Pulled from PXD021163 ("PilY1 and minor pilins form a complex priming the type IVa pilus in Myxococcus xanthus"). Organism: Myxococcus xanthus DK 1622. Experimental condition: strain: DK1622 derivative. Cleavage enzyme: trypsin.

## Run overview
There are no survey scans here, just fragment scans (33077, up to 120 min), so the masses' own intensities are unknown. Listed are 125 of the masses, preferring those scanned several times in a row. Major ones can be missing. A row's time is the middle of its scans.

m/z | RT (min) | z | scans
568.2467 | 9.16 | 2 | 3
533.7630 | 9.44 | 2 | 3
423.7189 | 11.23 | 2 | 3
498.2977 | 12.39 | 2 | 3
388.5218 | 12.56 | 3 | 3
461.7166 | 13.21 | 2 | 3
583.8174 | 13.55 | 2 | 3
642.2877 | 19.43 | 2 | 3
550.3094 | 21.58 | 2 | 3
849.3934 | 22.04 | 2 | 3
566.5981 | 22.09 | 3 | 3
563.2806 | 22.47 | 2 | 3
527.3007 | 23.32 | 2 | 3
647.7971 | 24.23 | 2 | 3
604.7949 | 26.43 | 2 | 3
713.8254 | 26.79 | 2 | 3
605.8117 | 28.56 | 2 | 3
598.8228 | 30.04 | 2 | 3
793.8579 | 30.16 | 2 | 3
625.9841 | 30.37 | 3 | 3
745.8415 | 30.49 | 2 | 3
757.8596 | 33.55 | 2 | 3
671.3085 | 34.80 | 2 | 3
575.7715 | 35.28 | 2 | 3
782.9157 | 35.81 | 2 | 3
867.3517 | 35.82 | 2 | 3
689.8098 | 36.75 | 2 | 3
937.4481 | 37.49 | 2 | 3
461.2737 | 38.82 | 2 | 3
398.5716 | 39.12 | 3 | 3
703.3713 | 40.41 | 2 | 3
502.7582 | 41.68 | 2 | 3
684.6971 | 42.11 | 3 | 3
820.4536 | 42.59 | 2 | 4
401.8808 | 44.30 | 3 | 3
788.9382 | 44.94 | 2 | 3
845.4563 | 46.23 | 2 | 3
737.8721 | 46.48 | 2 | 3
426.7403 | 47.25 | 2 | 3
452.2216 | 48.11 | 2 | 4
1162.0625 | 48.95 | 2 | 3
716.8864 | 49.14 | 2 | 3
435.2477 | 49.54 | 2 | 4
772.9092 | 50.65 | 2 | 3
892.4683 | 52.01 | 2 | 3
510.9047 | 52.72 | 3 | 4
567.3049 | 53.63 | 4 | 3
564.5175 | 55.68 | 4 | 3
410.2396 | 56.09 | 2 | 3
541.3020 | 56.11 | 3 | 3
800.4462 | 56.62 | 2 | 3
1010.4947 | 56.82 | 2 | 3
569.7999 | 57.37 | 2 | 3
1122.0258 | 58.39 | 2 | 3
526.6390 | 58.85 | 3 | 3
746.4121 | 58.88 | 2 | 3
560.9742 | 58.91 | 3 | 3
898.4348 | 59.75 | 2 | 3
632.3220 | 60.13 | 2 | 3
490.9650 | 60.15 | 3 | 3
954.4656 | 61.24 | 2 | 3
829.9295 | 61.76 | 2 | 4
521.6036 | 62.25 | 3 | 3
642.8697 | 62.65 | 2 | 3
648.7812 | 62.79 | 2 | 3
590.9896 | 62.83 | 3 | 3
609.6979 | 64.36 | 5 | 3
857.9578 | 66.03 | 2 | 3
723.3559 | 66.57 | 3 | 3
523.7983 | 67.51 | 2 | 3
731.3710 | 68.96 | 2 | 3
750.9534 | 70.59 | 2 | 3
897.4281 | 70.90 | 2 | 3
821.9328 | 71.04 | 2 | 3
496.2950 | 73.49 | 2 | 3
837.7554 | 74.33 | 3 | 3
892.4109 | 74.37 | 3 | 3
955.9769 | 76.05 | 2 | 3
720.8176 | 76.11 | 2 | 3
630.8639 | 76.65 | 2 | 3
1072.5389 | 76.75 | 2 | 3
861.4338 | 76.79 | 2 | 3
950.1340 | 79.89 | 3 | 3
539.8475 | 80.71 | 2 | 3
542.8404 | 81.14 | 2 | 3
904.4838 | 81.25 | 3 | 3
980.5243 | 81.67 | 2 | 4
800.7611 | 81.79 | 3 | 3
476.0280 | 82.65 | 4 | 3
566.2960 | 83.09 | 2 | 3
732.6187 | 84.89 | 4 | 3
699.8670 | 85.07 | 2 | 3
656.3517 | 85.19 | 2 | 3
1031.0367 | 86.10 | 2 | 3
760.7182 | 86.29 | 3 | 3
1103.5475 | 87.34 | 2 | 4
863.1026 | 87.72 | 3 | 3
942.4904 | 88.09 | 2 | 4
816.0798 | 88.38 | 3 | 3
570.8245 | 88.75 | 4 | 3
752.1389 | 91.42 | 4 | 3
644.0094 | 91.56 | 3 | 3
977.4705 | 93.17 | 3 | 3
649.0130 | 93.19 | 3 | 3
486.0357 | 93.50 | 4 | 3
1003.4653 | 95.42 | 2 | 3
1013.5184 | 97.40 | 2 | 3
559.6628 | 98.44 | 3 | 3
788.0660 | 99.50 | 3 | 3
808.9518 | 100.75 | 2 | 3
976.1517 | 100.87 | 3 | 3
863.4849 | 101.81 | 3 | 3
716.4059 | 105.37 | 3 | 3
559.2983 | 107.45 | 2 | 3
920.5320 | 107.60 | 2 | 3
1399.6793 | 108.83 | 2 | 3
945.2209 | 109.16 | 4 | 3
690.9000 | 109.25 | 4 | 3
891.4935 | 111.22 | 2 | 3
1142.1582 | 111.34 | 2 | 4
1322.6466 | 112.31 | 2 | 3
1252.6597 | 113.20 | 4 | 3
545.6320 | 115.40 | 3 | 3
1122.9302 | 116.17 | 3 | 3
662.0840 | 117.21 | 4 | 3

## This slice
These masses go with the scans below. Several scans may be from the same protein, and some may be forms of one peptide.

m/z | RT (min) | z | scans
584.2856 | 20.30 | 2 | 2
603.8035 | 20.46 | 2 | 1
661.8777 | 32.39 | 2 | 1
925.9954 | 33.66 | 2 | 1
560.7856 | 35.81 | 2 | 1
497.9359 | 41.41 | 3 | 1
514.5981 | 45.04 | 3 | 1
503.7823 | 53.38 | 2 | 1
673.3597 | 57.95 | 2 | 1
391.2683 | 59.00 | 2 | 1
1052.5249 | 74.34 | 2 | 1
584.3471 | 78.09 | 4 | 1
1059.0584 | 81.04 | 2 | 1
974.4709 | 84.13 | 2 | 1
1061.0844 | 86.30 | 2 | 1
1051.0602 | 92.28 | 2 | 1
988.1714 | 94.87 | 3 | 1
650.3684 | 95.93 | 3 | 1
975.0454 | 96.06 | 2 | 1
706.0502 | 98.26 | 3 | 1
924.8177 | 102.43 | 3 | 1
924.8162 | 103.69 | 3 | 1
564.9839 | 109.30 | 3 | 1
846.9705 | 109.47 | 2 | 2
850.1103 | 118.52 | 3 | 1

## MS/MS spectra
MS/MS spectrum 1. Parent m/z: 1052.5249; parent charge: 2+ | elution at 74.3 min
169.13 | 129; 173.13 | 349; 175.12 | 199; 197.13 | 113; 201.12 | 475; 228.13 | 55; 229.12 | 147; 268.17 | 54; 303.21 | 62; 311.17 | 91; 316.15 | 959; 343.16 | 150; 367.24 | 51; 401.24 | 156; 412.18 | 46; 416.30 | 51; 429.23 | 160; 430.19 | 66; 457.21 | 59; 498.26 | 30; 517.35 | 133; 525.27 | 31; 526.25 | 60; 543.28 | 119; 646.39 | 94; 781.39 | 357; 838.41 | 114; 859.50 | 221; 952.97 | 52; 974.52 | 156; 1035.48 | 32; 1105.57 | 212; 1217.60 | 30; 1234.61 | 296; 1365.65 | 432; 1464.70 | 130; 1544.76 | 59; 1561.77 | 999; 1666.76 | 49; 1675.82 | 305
Putative peptide: SIDINPVMEMDNVETIKR (very high)
Source protein: Transcriptional regulator, LysR family (MXAN_1402, Q1DCG4)
Peak identities: internal-PV-28 at 169.13, a2 at 173.13, y1 at 175.12, internal-PV at 197.13, b2 at 201.12, internal-IN at 228.13, internal-ID at 229.12, y2 at 303.21, internal-NPV at 311.17, b3 at 316.15, internal-DIN at 343.16, a4 at 401.24, y3 at 416.30, b4 at 429.23, internal-PVME at 457.21, y4 at 517.35, b5-18 at 525.27, b5-17 at 526.25, b5 at 543.28, y5 at 646.39, y13^2 at 781.39, y14^2 at 838.41, y7 at 859.50, y8 at 974.52, y9 at 1105.57, y10 at 1234.61, y11 at 1365.65, y13-17 at 1544.76, y13 at 1561.77, y14 at 1675.82

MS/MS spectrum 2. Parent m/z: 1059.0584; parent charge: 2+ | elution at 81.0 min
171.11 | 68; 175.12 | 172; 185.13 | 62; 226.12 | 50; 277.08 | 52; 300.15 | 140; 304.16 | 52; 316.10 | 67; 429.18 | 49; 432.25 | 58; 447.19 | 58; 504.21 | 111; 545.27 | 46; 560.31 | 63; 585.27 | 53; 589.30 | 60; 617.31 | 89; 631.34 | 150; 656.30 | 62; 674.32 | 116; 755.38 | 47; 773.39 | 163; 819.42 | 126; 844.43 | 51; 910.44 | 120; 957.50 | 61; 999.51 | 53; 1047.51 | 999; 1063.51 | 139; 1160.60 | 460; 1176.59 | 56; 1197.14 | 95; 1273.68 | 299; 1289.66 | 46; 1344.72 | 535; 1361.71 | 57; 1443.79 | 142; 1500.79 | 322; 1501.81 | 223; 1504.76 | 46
Putative peptide: AVEM[+15.9949]GLGVAILPMSTAQGEVK (high)
Source protein: Transcriptional regulator, LysR family (MXAN_1402, Q1DCG4)
Peak identities: b2 at 171.11, internal-AI at 185.13, internal-EM[+15.9949] at 277.08, b3 at 300.15, b4-18 at 429.18, y4 at 432.25, b4 at 447.19, b5 at 504.21, y5 at 560.31, a6 at 589.30, b6 at 617.31, y6 at 631.34, b7-18 at 656.30, b7 at 674.32, b8-18 at 755.38, b8 at 773.39, y8 at 819.42, b9 at 844.43, b10 at 957.50, y10 at 1047.51, y11 at 1160.60, y12 at 1273.68, y13 at 1344.72, y14 at 1443.79, y15 at 1500.79

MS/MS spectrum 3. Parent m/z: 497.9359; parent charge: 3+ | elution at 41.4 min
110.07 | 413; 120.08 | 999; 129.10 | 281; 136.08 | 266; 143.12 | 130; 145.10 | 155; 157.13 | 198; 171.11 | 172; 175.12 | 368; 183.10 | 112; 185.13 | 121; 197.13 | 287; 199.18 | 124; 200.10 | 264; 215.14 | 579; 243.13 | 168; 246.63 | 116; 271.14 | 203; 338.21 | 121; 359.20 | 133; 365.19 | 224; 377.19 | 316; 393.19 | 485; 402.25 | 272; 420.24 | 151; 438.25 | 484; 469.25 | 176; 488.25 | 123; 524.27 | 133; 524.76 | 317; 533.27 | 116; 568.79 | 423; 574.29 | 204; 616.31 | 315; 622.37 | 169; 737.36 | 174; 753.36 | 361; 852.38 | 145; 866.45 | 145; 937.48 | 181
Putative peptide: ELIAQALHQESPR (very high)
Source protein: Sigma-54 dependent DNA-binding response regulator (MXAN_4240, Q1D4K8)
Peak identities: immonium H at 110.07, internal-IA-28 at 157.13, y1 at 175.12, internal-IA at 185.13, internal-AQ at 200.10, a2 at 215.14, b2 at 243.13, internal-AQA at 271.14, b3-18 at 338.21, y3 at 359.20, y6^2 at 377.19, y8^2 at 469.25, y4 at 488.25, y9-18^2 at 524.27, y9-17^2 at 524.76, y9^2 at 533.27, y10^2 at 568.79, y5 at 616.31, y6 at 753.36, y7 at 866.45, y8 at 937.48

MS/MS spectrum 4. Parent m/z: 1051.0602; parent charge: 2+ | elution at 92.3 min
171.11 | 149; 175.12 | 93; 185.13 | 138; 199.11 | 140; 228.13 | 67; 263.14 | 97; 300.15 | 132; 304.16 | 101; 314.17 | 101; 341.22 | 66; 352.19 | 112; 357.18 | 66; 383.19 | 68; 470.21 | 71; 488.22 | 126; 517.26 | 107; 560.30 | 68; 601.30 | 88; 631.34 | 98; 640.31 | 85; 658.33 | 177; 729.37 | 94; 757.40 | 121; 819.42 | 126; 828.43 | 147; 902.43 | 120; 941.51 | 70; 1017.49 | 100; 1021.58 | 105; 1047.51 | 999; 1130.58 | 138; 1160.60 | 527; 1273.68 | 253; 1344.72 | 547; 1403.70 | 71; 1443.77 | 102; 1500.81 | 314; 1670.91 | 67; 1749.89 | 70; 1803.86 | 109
Relative to scan 2, this peptide measures about 16.00 Da lighter. Recurring here: scan 2's y5, y6, y8, y10, y11, y12, y13 and y15. Shifted by that mass: that scan's b5 to 488.22, b6 to 601.30, b7 to 658.33, b8 to 757.40, b9 to 828.43.
Putative peptide: AVEMGLGVAILPMSTAQGEVK (very high)
Source protein: Transcriptional regulator, LysR family (MXAN_1402, Q1DCG4)
Peak identities: b2 at 171.11, internal-AI at 185.13, internal-GLG at 228.13, b3 at 300.15, internal-LGVA at 341.22, b5-18 at 470.21, b5 at 488.22, y5 at 560.30, b6 at 601.30, y6 at 631.34, b7-18 at 640.31, b7 at 658.33, b8 at 757.40, y8 at 819.42, b9 at 828.43, b10 at 941.51, y10 at 1047.51, y11 at 1160.60, y12 at 1273.68, y13 at 1344.72, y15 at 1500.81, y17 at 1670.91

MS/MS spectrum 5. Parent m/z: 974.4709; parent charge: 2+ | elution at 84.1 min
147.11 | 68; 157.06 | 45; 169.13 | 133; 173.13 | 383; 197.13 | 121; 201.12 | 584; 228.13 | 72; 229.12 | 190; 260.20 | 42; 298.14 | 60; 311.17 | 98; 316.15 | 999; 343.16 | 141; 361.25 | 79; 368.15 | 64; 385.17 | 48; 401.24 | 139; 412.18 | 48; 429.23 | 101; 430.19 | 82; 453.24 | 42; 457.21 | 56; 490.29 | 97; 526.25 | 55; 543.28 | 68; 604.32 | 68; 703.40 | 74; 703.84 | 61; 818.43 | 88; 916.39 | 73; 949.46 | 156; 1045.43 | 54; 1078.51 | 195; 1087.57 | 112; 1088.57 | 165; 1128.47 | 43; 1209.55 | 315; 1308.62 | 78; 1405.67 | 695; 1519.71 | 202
Compared with scan 1, this peptide measures about 156.11 Da lighter. Recurring here: that scan's b2, b3, b4 and b5. Shifted by that mass: that scan's y2 to 147.11 (y1 here), y3 to 260.20 (y2 here), y4 to 361.25 (y3 here), y5 to 490.29 (y4 here), y7 to 703.40 (y6 here).
Putative peptide: SIDINPVMEMDNVETIK (very high)
Source protein: Transcriptional regulator, LysR family (MXAN_1402, Q1DCG4)
Peak identities: y1 at 147.11, internal-PV-28 at 169.13, a2 at 173.13, internal-PV at 197.13, b2 at 201.12, internal-IN at 228.13, internal-ID at 229.12, y2 at 260.20, b3-18 at 298.14, internal-NPV at 311.17, b3 at 316.15, internal-DIN at 343.16, y3 at 361.25, a4 at 401.24, b4 at 429.23, internal-PVME at 457.21, y4 at 490.29, b5-17 at 526.25, b5 at 543.28, y6 at 703.40, y7 at 818.43, y8 at 949.46, y9 at 1078.51, y10 at 1209.55, y11 at 1308.62, y12 at 1405.67, y13 at 1519.71

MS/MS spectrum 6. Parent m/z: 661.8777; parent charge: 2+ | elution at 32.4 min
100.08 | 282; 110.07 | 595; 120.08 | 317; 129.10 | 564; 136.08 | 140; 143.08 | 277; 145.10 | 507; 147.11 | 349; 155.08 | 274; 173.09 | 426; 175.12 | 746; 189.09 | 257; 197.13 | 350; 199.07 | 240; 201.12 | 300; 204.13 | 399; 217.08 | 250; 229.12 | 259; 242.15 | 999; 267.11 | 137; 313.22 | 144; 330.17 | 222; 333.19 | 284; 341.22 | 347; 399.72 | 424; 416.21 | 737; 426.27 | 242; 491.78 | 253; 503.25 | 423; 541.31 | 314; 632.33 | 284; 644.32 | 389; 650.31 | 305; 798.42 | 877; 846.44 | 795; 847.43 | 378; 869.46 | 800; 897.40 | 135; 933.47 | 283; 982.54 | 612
Putative peptide: AAVVLAHGLSQTR (very high)
Source protein: Serine aminopeptidase S33 domain-containing protein (MXAN_0139, Q1DG01)
Peak identities: immonium H at 110.07, b2 at 143.08, y1 at 175.12, b3 at 242.15, a4 at 313.22, b4 at 341.22, y7^2 at 399.72, y9^2 at 491.78, y10^2 at 541.31, y7 at 798.42, y8 at 869.46, y9 at 982.54

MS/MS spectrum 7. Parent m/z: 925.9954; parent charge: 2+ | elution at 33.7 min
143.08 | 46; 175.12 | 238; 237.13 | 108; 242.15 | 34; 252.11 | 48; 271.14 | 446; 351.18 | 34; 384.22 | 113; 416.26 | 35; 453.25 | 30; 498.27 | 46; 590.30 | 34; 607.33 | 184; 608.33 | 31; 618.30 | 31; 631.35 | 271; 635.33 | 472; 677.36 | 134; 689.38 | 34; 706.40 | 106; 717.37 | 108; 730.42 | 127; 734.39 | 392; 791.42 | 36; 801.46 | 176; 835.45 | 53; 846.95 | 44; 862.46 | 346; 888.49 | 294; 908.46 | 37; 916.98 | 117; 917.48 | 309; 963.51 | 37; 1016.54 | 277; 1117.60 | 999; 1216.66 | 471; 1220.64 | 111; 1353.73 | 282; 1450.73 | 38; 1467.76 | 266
Putative peptide: AAQLNHVTQSAVSQQIR (very high)
Source protein: Transcriptional regulator, LysR family (MXAN_1402, Q1DCG4)
Peak identities: b2 at 143.08, y1 at 175.12, internal-HV at 237.13, internal-QL at 242.15, internal-NH at 252.11, b3 at 271.14, internal-NHV at 351.18, b4 at 384.22, y3 at 416.26, b5 at 498.27, a6 at 607.33, b6-17 at 618.30, y5 at 631.35, b6 at 635.33, y12^2 at 677.36, a7 at 706.40, b7-17 at 717.37, y6 at 730.42, b7 at 734.39, y7 at 801.46, b8 at 835.45, y8 at 888.49, precursor-18^2 at 916.98, precursor-17^2 at 917.48, b9 at 963.51, y9 at 1016.54, y10 at 1117.60, y11 at 1216.66, b12 at 1220.64, y12 at 1353.73, y13-17 at 1450.73, y13 at 1467.76

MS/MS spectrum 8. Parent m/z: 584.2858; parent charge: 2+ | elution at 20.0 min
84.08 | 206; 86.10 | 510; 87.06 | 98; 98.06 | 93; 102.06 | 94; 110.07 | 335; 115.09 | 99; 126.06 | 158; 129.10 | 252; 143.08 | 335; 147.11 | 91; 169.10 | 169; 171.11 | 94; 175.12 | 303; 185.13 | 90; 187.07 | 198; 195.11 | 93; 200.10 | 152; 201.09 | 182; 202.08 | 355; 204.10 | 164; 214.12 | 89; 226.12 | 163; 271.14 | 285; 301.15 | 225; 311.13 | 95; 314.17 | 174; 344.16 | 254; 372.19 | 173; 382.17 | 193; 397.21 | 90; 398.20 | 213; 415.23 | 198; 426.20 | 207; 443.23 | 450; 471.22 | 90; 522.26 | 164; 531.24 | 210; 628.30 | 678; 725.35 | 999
Putative peptide: AASNVPPPTENA (very high)
Source protein: Transcriptional regulator, LysR family (MXAN_1402, Q1DCG4)
Peak identities: immonium N at 87.06, immonium E at 102.06, a2 at 115.09, b2 at 143.08, y2-17 at 187.07, internal-PP at 195.11, internal-SN at 202.08, y2 at 204.10, internal-NV at 214.12, internal-SNV at 301.15, b4 at 344.16, internal-ASNV at 372.19, internal-SNVP at 398.20, a5 at 415.23, b5-17 at 426.20, b5 at 443.23, internal-PPPTE at 522.26, y5 at 531.24, y6 at 628.30, y7 at 725.35

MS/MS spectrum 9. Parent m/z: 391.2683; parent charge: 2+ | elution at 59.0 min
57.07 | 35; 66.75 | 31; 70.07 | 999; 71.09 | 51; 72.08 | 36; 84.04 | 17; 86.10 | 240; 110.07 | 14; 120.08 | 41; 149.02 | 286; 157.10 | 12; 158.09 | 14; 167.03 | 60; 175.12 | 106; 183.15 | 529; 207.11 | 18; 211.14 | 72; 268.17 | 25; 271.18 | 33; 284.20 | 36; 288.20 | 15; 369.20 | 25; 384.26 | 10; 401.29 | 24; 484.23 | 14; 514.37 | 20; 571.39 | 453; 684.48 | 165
Putative peptide: PIGLLIR (very high)
Source protein: Transcriptional regulator, LysR family (MXAN_1402, Q1DCG4)
Peak identities: immonium P at 70.07, immonium L/I at 86.10, y1-17 at 158.09, y1 at 175.12, a2 at 183.15, b2 at 211.14, b3 at 268.17, y2-17 at 271.18, internal-IGL at 284.20, y2 at 288.20, y3-17 at 384.26, y3 at 401.29, y4 at 514.37, y5 at 571.39, y6 at 684.48

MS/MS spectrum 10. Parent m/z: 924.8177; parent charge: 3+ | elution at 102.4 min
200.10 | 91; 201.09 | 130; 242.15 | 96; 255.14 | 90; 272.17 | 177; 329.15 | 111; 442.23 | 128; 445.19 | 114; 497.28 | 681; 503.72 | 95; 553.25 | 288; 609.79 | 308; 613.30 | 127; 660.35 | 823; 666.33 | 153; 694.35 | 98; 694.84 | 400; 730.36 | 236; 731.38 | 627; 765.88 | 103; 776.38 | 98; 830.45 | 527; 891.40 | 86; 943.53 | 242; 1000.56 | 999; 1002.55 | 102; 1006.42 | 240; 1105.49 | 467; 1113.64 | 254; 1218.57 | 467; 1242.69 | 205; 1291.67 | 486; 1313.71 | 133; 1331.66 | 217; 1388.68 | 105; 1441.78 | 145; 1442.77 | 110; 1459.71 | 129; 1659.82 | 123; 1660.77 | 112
Putative peptide: RNDQVYDDVILGAAEIGIVAYPQPR (very high)
Source protein: Transcriptional regulator, LysR family (MXAN_1402, Q1DCG4)
Peak identities: internal-GAA at 200.10, internal-AE at 201.09, internal-LGA at 242.15, y2-17 at 255.14, y2 at 272.17, internal-GAAE at 329.15, y4 at 497.28, b8^2 at 503.72, b9^2 at 553.25, b10^2 at 609.79, b5 at 613.30, y5 at 660.35, b11^2 at 666.33, b12^2 at 694.84, b13^2 at 730.36, y6 at 731.38, b14^2 at 765.88, y7 at 830.45, b7 at 891.40, y8 at 943.53, y9 at 1000.56, b8 at 1006.42, b9 at 1105.49, y10 at 1113.64, b10 at 1218.57, y11 at 1242.69, y12 at 1313.71, b11 at 1331.66, b12 at 1388.68, y14 at 1441.78, b13 at 1459.71

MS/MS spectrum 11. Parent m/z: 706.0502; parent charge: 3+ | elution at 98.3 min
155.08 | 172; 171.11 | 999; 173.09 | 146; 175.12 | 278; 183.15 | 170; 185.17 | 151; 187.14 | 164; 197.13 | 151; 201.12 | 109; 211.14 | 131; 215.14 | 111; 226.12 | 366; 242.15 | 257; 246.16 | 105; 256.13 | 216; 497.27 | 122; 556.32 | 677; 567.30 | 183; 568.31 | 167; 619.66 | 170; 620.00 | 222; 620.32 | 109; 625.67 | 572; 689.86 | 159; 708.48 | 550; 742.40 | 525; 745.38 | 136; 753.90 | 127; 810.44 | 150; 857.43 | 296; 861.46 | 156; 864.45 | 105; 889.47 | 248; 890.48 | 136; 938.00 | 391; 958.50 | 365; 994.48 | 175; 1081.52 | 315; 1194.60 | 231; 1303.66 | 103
Putative peptide: GLAPGTLQALLSHDWPGNIR (very high)
Source protein: Sigma-54 dependent DNA-binding response regulator (MXAN_4240, Q1D4K8)
Peak identities: internal-PG at 155.08, b2 at 171.11, y1 at 175.12, internal-TL-28 at 187.14, internal-TL-18 at 197.13, internal-LS at 201.12, internal-TL at 215.14, internal-APG at 226.12, b3 at 242.15, internal-PGT at 256.13, b6 at 497.27, y5 at 556.32, internal-PGTLQA at 568.31, y17^3 at 625.67, y12^2 at 689.86, y6 at 742.40, y13-17^2 at 745.38, y13^2 at 753.90, y14^2 at 810.44, y7 at 857.43, y16^2 at 889.47, y17^2 at 938.00, y8 at 994.48, y9 at 1081.52, y10 at 1194.60

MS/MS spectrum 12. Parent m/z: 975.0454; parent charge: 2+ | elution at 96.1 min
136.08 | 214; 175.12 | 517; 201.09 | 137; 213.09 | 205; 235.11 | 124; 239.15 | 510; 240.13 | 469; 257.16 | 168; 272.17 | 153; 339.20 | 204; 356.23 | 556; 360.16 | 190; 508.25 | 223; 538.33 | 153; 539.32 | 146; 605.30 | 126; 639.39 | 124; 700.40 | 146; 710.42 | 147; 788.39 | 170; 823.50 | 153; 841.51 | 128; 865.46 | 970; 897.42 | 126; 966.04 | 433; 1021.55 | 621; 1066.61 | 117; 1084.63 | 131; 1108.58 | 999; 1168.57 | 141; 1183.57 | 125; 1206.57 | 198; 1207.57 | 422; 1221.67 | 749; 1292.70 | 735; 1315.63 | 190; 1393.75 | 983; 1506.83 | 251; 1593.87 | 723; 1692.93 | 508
Putative peptide: QKVSLTALSGVPFIAFDR (very high)
Source protein: Transcriptional regulator, LysR family (MXAN_1402, Q1DCG4)
Peak identities: y1 at 175.12, b2-18 at 239.15, b2-17 at 240.13, b2 at 257.16, b3-17 at 339.20, b3 at 356.23, y4 at 508.25, b5-18 at 538.33, b5-17 at 539.32, b6-18 at 639.39, b7-18 at 710.42, b8-18 at 823.50, y7 at 865.46, precursor-18^2 at 966.04, y9 at 1021.55, b11 at 1084.63, y10 at 1108.58, y11 at 1221.67, y12 at 1292.70, y13 at 1393.75, y14 at 1506.83, y15 at 1593.87, y16 at 1692.93

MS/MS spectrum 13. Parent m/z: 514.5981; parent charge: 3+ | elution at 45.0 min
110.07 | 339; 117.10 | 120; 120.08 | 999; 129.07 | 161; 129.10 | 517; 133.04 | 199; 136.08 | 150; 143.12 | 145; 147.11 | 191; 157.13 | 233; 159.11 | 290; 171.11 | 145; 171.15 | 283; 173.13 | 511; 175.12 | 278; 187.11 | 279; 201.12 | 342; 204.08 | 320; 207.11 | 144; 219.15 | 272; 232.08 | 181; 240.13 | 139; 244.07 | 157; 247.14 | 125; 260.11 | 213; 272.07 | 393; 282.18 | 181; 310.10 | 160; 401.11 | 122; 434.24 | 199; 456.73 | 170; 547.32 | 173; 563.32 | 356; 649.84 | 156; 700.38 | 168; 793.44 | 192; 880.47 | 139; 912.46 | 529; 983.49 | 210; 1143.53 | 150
Putative peptide: LSVVC[+57.0215]APDHPFATK (very high)
Source protein: Transcriptional regulator, LysR family (MXAN_1402, Q1DCG4)
Peak identities: immonium H at 110.07, immonium F at 120.08, y1-18 at 129.10, immonium C(cam) at 133.04, y1 at 147.11, internal-SV-28 at 159.11, a2 at 173.13, internal-SV at 187.11, b2 at 201.12, internal-C[+57.0215]A-28 at 204.08, internal-C[+57.0215]A at 232.08, internal-VC[+57.0215] at 260.11, b3-18 at 282.18, y8^2 at 456.73, y5 at 563.32, y6 at 700.38, y8 at 912.46, y9 at 983.49, y10 at 1143.53

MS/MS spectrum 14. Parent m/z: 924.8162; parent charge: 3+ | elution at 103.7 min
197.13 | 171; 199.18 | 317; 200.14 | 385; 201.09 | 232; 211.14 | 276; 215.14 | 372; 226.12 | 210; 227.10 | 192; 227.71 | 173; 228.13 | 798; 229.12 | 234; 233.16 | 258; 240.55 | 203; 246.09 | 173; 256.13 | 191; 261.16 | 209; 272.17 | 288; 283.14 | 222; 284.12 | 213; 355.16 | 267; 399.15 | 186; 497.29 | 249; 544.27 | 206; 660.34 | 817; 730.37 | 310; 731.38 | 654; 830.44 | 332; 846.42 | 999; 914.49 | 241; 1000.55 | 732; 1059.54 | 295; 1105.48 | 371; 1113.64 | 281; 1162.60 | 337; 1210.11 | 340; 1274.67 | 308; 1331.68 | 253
The same precursor as scan 10. The peaks in common include scan 10's b13^2, y2, y4, y5, y6, y7, y9 and y10.
Putative peptide: RNDQVYDDVILGAAEIGIVAYPQPR (high)
Source protein: Transcriptional regulator, LysR family (MXAN_1402, Q1DCG4)
Peak identities: y2 at 272.17, y4 at 497.29, y5 at 660.34, b13^2 at 730.37, y6 at 731.38, y7 at 830.44, y9 at 1000.55, b9 at 1105.48, y10 at 1113.64, b11 at 1331.68

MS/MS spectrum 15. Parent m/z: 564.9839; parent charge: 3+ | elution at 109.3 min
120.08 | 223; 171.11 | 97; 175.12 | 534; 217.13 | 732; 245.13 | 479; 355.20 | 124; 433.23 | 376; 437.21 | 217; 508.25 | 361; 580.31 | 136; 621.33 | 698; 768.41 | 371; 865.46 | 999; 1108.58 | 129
Against scan 12, this peptide measures about 256.15 Da lighter. Shared peaks include that scan's y1, y4, y7 and y10.
Putative peptide: VSLTALSGVPFIAFDR (high)
Source protein: Transcriptional regulator, LysR family (MXAN_1402, Q1DCG4)
Peak identities: immonium F at 120.08, y1 at 175.12, internal-PF-28 at 217.13, internal-PF at 245.13, y7^2 at 433.23, y3 at 437.21, y4 at 508.25, y5 at 621.33, y6 at 768.41, y7 at 865.46, y10 at 1108.58

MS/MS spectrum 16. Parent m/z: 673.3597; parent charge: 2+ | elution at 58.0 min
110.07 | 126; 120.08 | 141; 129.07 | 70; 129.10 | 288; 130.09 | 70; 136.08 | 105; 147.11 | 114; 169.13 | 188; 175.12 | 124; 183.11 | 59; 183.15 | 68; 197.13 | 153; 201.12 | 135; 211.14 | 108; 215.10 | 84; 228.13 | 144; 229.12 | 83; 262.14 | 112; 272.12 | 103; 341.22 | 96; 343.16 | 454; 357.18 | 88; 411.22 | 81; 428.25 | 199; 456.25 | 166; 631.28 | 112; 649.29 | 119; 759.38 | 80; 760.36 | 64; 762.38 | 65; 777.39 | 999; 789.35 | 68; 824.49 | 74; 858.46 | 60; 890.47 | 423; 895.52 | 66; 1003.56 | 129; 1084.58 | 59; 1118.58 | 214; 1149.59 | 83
Putative peptide: AGVDILPFRDDK (very high)
Source protein: Transcriptional regulator, LysR family (MXAN_1402, Q1DCG4)
Peak identities: immonium F at 120.08, b2 at 129.07, y1-18 at 129.10, y1-17 at 130.09, y1 at 147.11, internal-LP-28 at 183.15, internal-DI-28 at 201.12, internal-LP at 211.14, internal-VD at 215.10, b3 at 228.13, internal-DI at 229.12, y2 at 262.14, internal-GVD at 272.12, b4 at 343.16, a5 at 428.25, b5 at 456.25, internal-PFRDD at 631.28, y6-18 at 759.38, y6-17 at 760.36, y6 at 777.39, y7 at 890.47, y8 at 1003.56, b10 at 1084.58, y9 at 1118.58

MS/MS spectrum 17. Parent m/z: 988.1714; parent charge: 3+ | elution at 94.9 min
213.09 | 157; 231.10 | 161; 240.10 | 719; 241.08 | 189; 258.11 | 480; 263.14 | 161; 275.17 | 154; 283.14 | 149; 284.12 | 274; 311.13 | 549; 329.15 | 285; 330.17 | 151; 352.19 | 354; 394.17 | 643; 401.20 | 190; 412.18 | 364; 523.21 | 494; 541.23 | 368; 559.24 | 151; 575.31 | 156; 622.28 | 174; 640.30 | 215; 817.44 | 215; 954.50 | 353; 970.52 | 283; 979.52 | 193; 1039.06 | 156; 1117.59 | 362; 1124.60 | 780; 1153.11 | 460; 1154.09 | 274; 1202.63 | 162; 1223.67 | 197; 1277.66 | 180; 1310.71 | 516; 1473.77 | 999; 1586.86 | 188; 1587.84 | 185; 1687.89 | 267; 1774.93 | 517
Putative peptide: EQATEVAGTTTVSTIYSVGLHELNSVQK (very high)
Source protein: Transcriptional regulator, LysR family (MXAN_1402, Q1DCG4)
Peak identities: internal-TE-18 at 213.09, internal-TE at 231.10, b2-18 at 240.10, b2-17 at 241.08, b2 at 258.11, y2 at 275.17, b3-18 at 311.13, b3 at 329.15, internal-TEV at 330.17, internal-ATEV at 401.20, b4-18 at 412.18, b5-18 at 541.23, b5 at 559.24, y5 at 575.31, b6-18 at 640.30, y7 at 817.44, y8 at 954.50, y18-17^2 at 979.52, y21^2 at 1117.59, y10 at 1124.60, y22^2 at 1153.11, y23^2 at 1202.63, y11 at 1223.67, y12 at 1310.71, y13 at 1473.77, y14 at 1586.86, y15 at 1687.89, y16 at 1774.93

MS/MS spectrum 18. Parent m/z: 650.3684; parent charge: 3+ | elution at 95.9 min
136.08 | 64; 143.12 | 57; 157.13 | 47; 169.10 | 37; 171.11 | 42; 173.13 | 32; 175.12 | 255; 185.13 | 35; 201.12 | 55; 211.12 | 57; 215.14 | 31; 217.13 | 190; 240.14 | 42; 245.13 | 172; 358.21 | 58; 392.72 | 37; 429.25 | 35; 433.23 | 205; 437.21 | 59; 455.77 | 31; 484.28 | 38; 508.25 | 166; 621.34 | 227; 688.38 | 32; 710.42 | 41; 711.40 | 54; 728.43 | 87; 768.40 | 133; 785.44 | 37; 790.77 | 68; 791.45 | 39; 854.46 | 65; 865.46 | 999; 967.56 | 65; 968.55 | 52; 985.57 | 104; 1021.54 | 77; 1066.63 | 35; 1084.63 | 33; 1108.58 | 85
Same neutral mass as scan 12, at another charge and at about the same time. Recurring here: scan 12's b11, y1, y4, y7, y9 and y10.
Putative peptide: QKVSLTALSGVPFIAFDR (very high)
Source protein: Transcriptional regulator, LysR family (MXAN_1402, Q1DCG4)
Peak identities: internal-AL-28 at 157.13, internal-SL-28 at 173.13, y1 at 175.12, internal-AL at 185.13, internal-SL at 201.12, internal-LT at 215.14, internal-PF-28 at 217.13, b2-17 at 240.14, internal-PF at 245.13, internal-PFI at 358.21, internal-PFIA at 429.25, y7^2 at 433.23, y3 at 437.21, b9-18^2 at 455.77, b10-18^2 at 484.28, y4 at 508.25, y5 at 621.34, b7-18 at 710.42, b7-17 at 711.40, b7 at 728.43, y6 at 768.40, y7 at 865.46, b10-18 at 967.56, b10 at 985.57, y9 at 1021.54, b11-18 at 1066.63, b11 at 1084.63, y10 at 1108.58

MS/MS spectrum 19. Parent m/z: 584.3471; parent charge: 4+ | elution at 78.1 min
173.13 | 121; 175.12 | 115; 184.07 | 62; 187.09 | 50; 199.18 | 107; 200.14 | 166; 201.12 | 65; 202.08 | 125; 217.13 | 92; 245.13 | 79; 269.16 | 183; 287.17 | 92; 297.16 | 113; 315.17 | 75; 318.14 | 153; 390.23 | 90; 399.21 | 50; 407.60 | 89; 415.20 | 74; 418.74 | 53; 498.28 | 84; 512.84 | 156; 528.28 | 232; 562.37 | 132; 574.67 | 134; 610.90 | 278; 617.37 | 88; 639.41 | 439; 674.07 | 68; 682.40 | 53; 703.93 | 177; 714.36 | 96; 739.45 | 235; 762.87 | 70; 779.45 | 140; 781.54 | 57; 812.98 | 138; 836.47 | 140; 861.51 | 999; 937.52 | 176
Putative peptide: GGSLVAKPFAEGPVSRPIGLLIR (very high)
Source protein: Transcriptional regulator, LysR family (MXAN_1402, Q1DCG4)
Peak identities: internal-SL-28 at 173.13, y1 at 175.12, b3-18 at 184.07, internal-AK at 200.14, internal-SL at 201.12, b3 at 202.08, internal-PF-28 at 217.13, internal-PF at 245.13, a4 at 287.17, b4-18 at 297.16, b4 at 315.17, y11^3 at 407.60, y9^2 at 512.84, y10^2 at 562.37, y16^3 at 574.67, y11^2 at 610.90, y17^3 at 617.37, y12^2 at 639.41, y19^3 at 674.07, y13^2 at 703.93, y14^2 at 739.45, y7 at 781.54, y15^2 at 812.98, y16^2 at 861.51

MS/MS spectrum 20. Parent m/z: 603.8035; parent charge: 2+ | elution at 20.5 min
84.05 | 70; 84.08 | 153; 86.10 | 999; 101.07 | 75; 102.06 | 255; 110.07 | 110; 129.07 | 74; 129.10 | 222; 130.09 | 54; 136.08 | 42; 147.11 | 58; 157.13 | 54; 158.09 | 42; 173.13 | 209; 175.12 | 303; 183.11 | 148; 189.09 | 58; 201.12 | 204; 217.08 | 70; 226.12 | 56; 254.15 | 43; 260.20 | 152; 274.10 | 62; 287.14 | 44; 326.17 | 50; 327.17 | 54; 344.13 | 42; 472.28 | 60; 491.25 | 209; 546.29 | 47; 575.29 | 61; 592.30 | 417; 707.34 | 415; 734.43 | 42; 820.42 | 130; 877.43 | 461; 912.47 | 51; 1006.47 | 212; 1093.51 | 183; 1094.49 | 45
Putative peptide: LSEGLDTSTQR (very high)
Source protein: Transcriptional regulator, TetR family (MXAN_2871, Q1D8E1)
Peak identities: immonium E-18 at 84.05, immonium L/I at 86.10, immonium Q at 101.07, immonium E at 102.06, y1-17 at 158.09, a2 at 173.13, y1 at 175.12, b2-18 at 183.11, internal-TS at 189.09, b2 at 201.12, internal-SE at 217.08, internal-SEG at 274.10, y4 at 491.25, y5 at 592.30, y6 at 707.34, y7 at 820.42, y8 at 877.43, y9 at 1006.47, y10 at 1093.51

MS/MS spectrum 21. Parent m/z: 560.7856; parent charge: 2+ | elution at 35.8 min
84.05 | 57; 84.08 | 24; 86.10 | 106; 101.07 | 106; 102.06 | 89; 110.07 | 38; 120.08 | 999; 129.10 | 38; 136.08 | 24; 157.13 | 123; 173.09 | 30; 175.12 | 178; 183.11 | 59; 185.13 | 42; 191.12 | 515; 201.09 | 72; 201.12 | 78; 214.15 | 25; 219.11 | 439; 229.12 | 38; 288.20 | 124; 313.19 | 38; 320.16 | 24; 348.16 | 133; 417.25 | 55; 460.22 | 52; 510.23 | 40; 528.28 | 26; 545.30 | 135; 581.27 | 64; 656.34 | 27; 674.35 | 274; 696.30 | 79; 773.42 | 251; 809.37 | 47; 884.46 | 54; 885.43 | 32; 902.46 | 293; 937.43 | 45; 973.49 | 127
Putative peptide: FAEVEQEIR (very high)
Source protein: Transcriptional regulator, LysR family (MXAN_1402, Q1DCG4)
Peak identities: immonium E-18 at 84.05, immonium L/I at 86.10, immonium Q at 101.07, immonium E at 102.06, immonium F at 120.08, internal-AE-28 at 173.09, y1 at 175.12, a2 at 191.12, internal-AE at 201.09, internal-EV-28 at 201.12, b2 at 219.11, internal-EV at 229.12, y2 at 288.20, a3 at 320.16, b3 at 348.16, y3 at 417.25, y4-17 at 528.28, y4 at 545.30, y5-18 at 656.34, y5 at 674.35, y6 at 773.42, y7-17 at 885.43, y7 at 902.46, y8 at 973.49

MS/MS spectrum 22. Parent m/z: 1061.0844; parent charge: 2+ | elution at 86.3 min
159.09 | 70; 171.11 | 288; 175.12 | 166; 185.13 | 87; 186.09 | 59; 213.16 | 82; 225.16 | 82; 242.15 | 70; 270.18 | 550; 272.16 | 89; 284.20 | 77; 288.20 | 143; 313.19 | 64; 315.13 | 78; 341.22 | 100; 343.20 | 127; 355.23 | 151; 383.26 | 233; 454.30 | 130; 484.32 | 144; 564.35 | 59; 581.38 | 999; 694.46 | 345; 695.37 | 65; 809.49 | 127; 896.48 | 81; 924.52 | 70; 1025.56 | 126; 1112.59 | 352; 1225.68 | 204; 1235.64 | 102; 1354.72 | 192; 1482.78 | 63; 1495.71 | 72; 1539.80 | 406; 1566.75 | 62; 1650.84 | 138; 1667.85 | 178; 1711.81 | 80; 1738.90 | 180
Putative peptide: AVVLAQGQELSTDDLPPVLR (very high)
Source protein: Sigma-54 dependent DNA-binding response regulator (MXAN_4240, Q1D4K8)
Peak identities: b2 at 171.11, y1 at 175.12, internal-LA at 185.13, internal-QG at 186.09, internal-VL at 213.16, b3 at 270.18, internal-VLA at 284.20, y2 at 288.20, internal-LAQ at 313.19, internal-GQE at 315.13, b4 at 383.26, b5 at 454.30, y4 at 484.32, b6-18 at 564.35, y5 at 581.38, y6 at 694.46, y7 at 809.49, b9 at 896.48, y8 at 924.52, y9 at 1025.56, y10 at 1112.59, y11 at 1225.68, y12 at 1354.72, y13 at 1482.78, y14 at 1539.80, y15-17 at 1650.84, y15 at 1667.85, y16 at 1738.90

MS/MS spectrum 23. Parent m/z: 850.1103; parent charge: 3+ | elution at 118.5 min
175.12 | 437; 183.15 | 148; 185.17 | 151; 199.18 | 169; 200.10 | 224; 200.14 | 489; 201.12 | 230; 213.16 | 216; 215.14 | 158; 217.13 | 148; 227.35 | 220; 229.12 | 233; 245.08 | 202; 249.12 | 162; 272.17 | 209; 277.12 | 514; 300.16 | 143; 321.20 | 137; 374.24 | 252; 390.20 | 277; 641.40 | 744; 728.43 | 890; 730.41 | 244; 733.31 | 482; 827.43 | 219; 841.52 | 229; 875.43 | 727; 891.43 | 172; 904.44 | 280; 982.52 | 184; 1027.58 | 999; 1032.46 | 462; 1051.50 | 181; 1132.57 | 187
Putative peptide: FELADGGTLFLDEIGEISPAVQVK (high)
Source protein: Sigma-54 dependent DNA-binding response regulator (MXAN_4240, Q1D4K8)
Peak identities: internal-IS at 201.12, internal-TL at 215.14, internal-LD at 229.12, internal-DE at 245.08, a2 at 249.12, b2 at 277.12, internal-LAD at 300.16, y6^2 at 321.20, y3 at 374.24, b3 at 390.20, y6 at 641.40, y7 at 728.43, y8 at 841.52, b9 at 904.44, y10 at 1027.58, b10 at 1051.50

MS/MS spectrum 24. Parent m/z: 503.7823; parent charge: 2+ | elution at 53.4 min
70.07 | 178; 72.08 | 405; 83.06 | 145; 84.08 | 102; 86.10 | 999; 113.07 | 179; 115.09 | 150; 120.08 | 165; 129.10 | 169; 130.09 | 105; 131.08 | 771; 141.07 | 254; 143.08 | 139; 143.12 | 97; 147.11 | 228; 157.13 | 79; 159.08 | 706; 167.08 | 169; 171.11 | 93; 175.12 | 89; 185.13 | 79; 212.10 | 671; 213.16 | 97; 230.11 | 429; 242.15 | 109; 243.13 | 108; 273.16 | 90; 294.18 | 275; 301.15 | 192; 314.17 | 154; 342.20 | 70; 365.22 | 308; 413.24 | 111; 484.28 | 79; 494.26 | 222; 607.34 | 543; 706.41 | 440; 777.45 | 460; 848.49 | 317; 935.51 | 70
Putative peptide: ASAAVLEAFK (very high)
Source protein: Transcriptional regulator, LysR family (MXAN_1402, Q1DCG4)
Peak identities: immonium V at 72.08, immonium K-17 at 84.08, immonium L/I at 86.10, internal-AA-28 at 115.09, immonium F at 120.08, y1-18 at 129.10, y1-17 at 130.09, a2 at 131.08, b2-18 at 141.07, internal-AA at 143.08, internal-AV-28 at 143.12, y1 at 147.11, b2 at 159.08, internal-AV at 171.11, b3-18 at 212.10, internal-VL at 213.16, b3 at 230.11, internal-AAV at 242.15, internal-LE at 243.13, a4 at 273.16, y2 at 294.18, b4 at 301.15, internal-LEA at 314.17, internal-VLE at 342.20, y3 at 365.22, internal-AVLE at 413.24, y4 at 494.26, y5 at 607.34, y6 at 706.41, y7 at 777.45, y8 at 848.49, y9 at 935.51

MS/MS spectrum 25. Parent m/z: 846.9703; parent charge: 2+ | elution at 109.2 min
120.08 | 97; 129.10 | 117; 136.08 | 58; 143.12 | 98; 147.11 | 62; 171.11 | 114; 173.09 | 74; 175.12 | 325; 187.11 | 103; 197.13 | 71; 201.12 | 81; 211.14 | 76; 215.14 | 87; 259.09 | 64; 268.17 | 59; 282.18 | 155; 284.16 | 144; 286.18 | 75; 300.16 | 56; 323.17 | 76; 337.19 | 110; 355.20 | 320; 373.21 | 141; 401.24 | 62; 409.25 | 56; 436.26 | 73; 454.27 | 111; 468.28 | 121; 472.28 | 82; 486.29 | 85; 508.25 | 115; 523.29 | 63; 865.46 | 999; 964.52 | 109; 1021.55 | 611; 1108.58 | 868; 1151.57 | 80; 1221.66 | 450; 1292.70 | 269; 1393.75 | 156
Same neutral mass as scan 15, at another charge and at about the same time. Shared peaks include scan 15's y1, y4, y7 and y10.
Putative peptide: VSLTALSGVPFIAFDR (very high)
Source protein: Transcriptional regulator, LysR family (MXAN_1402, Q1DCG4)
Peak identities: immonium F at 120.08, internal-TA at 173.09, y1 at 175.12, b2 at 187.11, internal-VP at 197.13, internal-SL at 201.12, internal-LT at 215.14, internal-LTA-18 at 268.17, b3-18 at 282.18, internal-LTA at 286.18, internal-SLTA at 373.21, b4 at 401.24, b5-18 at 454.27, y4 at 508.25, y7 at 865.46, y8 at 964.52, y9 at 1021.55, y10 at 1108.58, y11 at 1221.66, y12 at 1292.70, y13 at 1393.75

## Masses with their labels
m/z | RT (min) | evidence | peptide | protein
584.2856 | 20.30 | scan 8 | AASNVPPPTENA | Transcriptional regulator, LysR family (Q1DCG4)
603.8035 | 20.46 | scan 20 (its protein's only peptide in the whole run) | LSEGLDTSTQR | Transcriptional regulator, TetR family (Q1D8E1) (rests on one peptide)
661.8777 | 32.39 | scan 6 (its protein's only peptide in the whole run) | AAVVLAHGLSQTR | Serine aminopeptidase S33 domain-containing protein (Q1DG01) (rests on one peptide)
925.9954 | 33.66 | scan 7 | AAQLNHVTQSAVSQQIR | Transcriptional regulator, LysR family (Q1DCG4)
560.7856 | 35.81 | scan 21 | FAEVEQEIR | Transcriptional regulator, LysR family (Q1DCG4)
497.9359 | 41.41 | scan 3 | ELIAQALHQESPR | Sigma-54 dependent DNA-binding response regulator (Q1D4K8)
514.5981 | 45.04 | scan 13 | LSVVC[+57.0215]APDHPFATK | Transcriptional regulator, LysR family (Q1DCG4)
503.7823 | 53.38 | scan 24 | ASAAVLEAFK | Transcriptional regulator, LysR family (Q1DCG4)
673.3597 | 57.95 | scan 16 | AGVDILPFRDDK | Transcriptional regulator, LysR family (Q1DCG4)
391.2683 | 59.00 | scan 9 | PIGLLIR | Transcriptional regulator, LysR family (Q1DCG4)
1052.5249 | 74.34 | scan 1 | SIDINPVMEMDNVETIKR | Transcriptional regulator, LysR family (Q1DCG4)
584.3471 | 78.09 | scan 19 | GGSLVAKPFAEGPVSRPIGLLIR | Transcriptional regulator, LysR family (Q1DCG4)
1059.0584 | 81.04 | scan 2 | AVEM[+15.9949]GLGVAILPMSTAQGEVK | Transcriptional regulator, LysR family (Q1DCG4)
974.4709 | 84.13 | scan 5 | SIDINPVMEMDNVETIK | Transcriptional regulator, LysR family (Q1DCG4)
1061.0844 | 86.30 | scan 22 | AVVLAQGQELSTDDLPPVLR | Sigma-54 dependent DNA-binding response regulator (Q1D4K8)
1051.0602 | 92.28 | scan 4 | AVEMGLGVAILPMSTAQGEVK | Transcriptional regulator, LysR family (Q1DCG4)
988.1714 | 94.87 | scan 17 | EQATEVAGTTTVSTIYSVGLHELNSVQK | Transcriptional regulator, LysR family (Q1DCG4)
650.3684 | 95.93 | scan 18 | QKVSLTALSGVPFIAFDR | Transcriptional regulator, LysR family (Q1DCG4)
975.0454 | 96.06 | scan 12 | QKVSLTALSGVPFIAFDR | Transcriptional regulator, LysR family (Q1DCG4)
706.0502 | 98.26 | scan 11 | GLAPGTLQALLSHDWPGNIR | Sigma-54 dependent DNA-binding response regulator (Q1D4K8)
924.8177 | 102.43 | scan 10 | RNDQVYDDVILGAAEIGIVAYPQPR | Transcriptional regulator, LysR family (Q1DCG4)
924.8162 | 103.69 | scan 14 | RNDQVYDDVILGAAEIGIVAYPQPR | Transcriptional regulator, LysR family (Q1DCG4)
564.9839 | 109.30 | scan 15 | VSLTALSGVPFIAFDR | Transcriptional regulator, LysR family (Q1DCG4)
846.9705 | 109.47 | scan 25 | VSLTALSGVPFIAFDR | Transcriptional regulator, LysR family (Q1DCG4)
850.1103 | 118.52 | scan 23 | FELADGGTLFLDEIGEISPAVQVK | Sigma-54 dependent DNA-binding response regulator (Q1D4K8)

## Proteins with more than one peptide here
- Scans 1, 2, 4, 5, 7, 8, 9, 10, 12, 13, 14, 15, 16, 17, 18, 19, 21, 24 and 25: 15 peptides of Transcriptional regulator, LysR family (MXAN_1402, Q1DCG4). These scans cover residues 21-37, 75-111, 128-196, 212-273 and 281-302 of its 302 residues.
- Scans 3, 11, 22 and 23: 4 peptides of Sigma-54 dependent DNA-binding response regulator (MXAN_4240, Q1D4K8). These scans cover residues 180-192, 233-256, 344-363 and 372-391 of its 471 residues.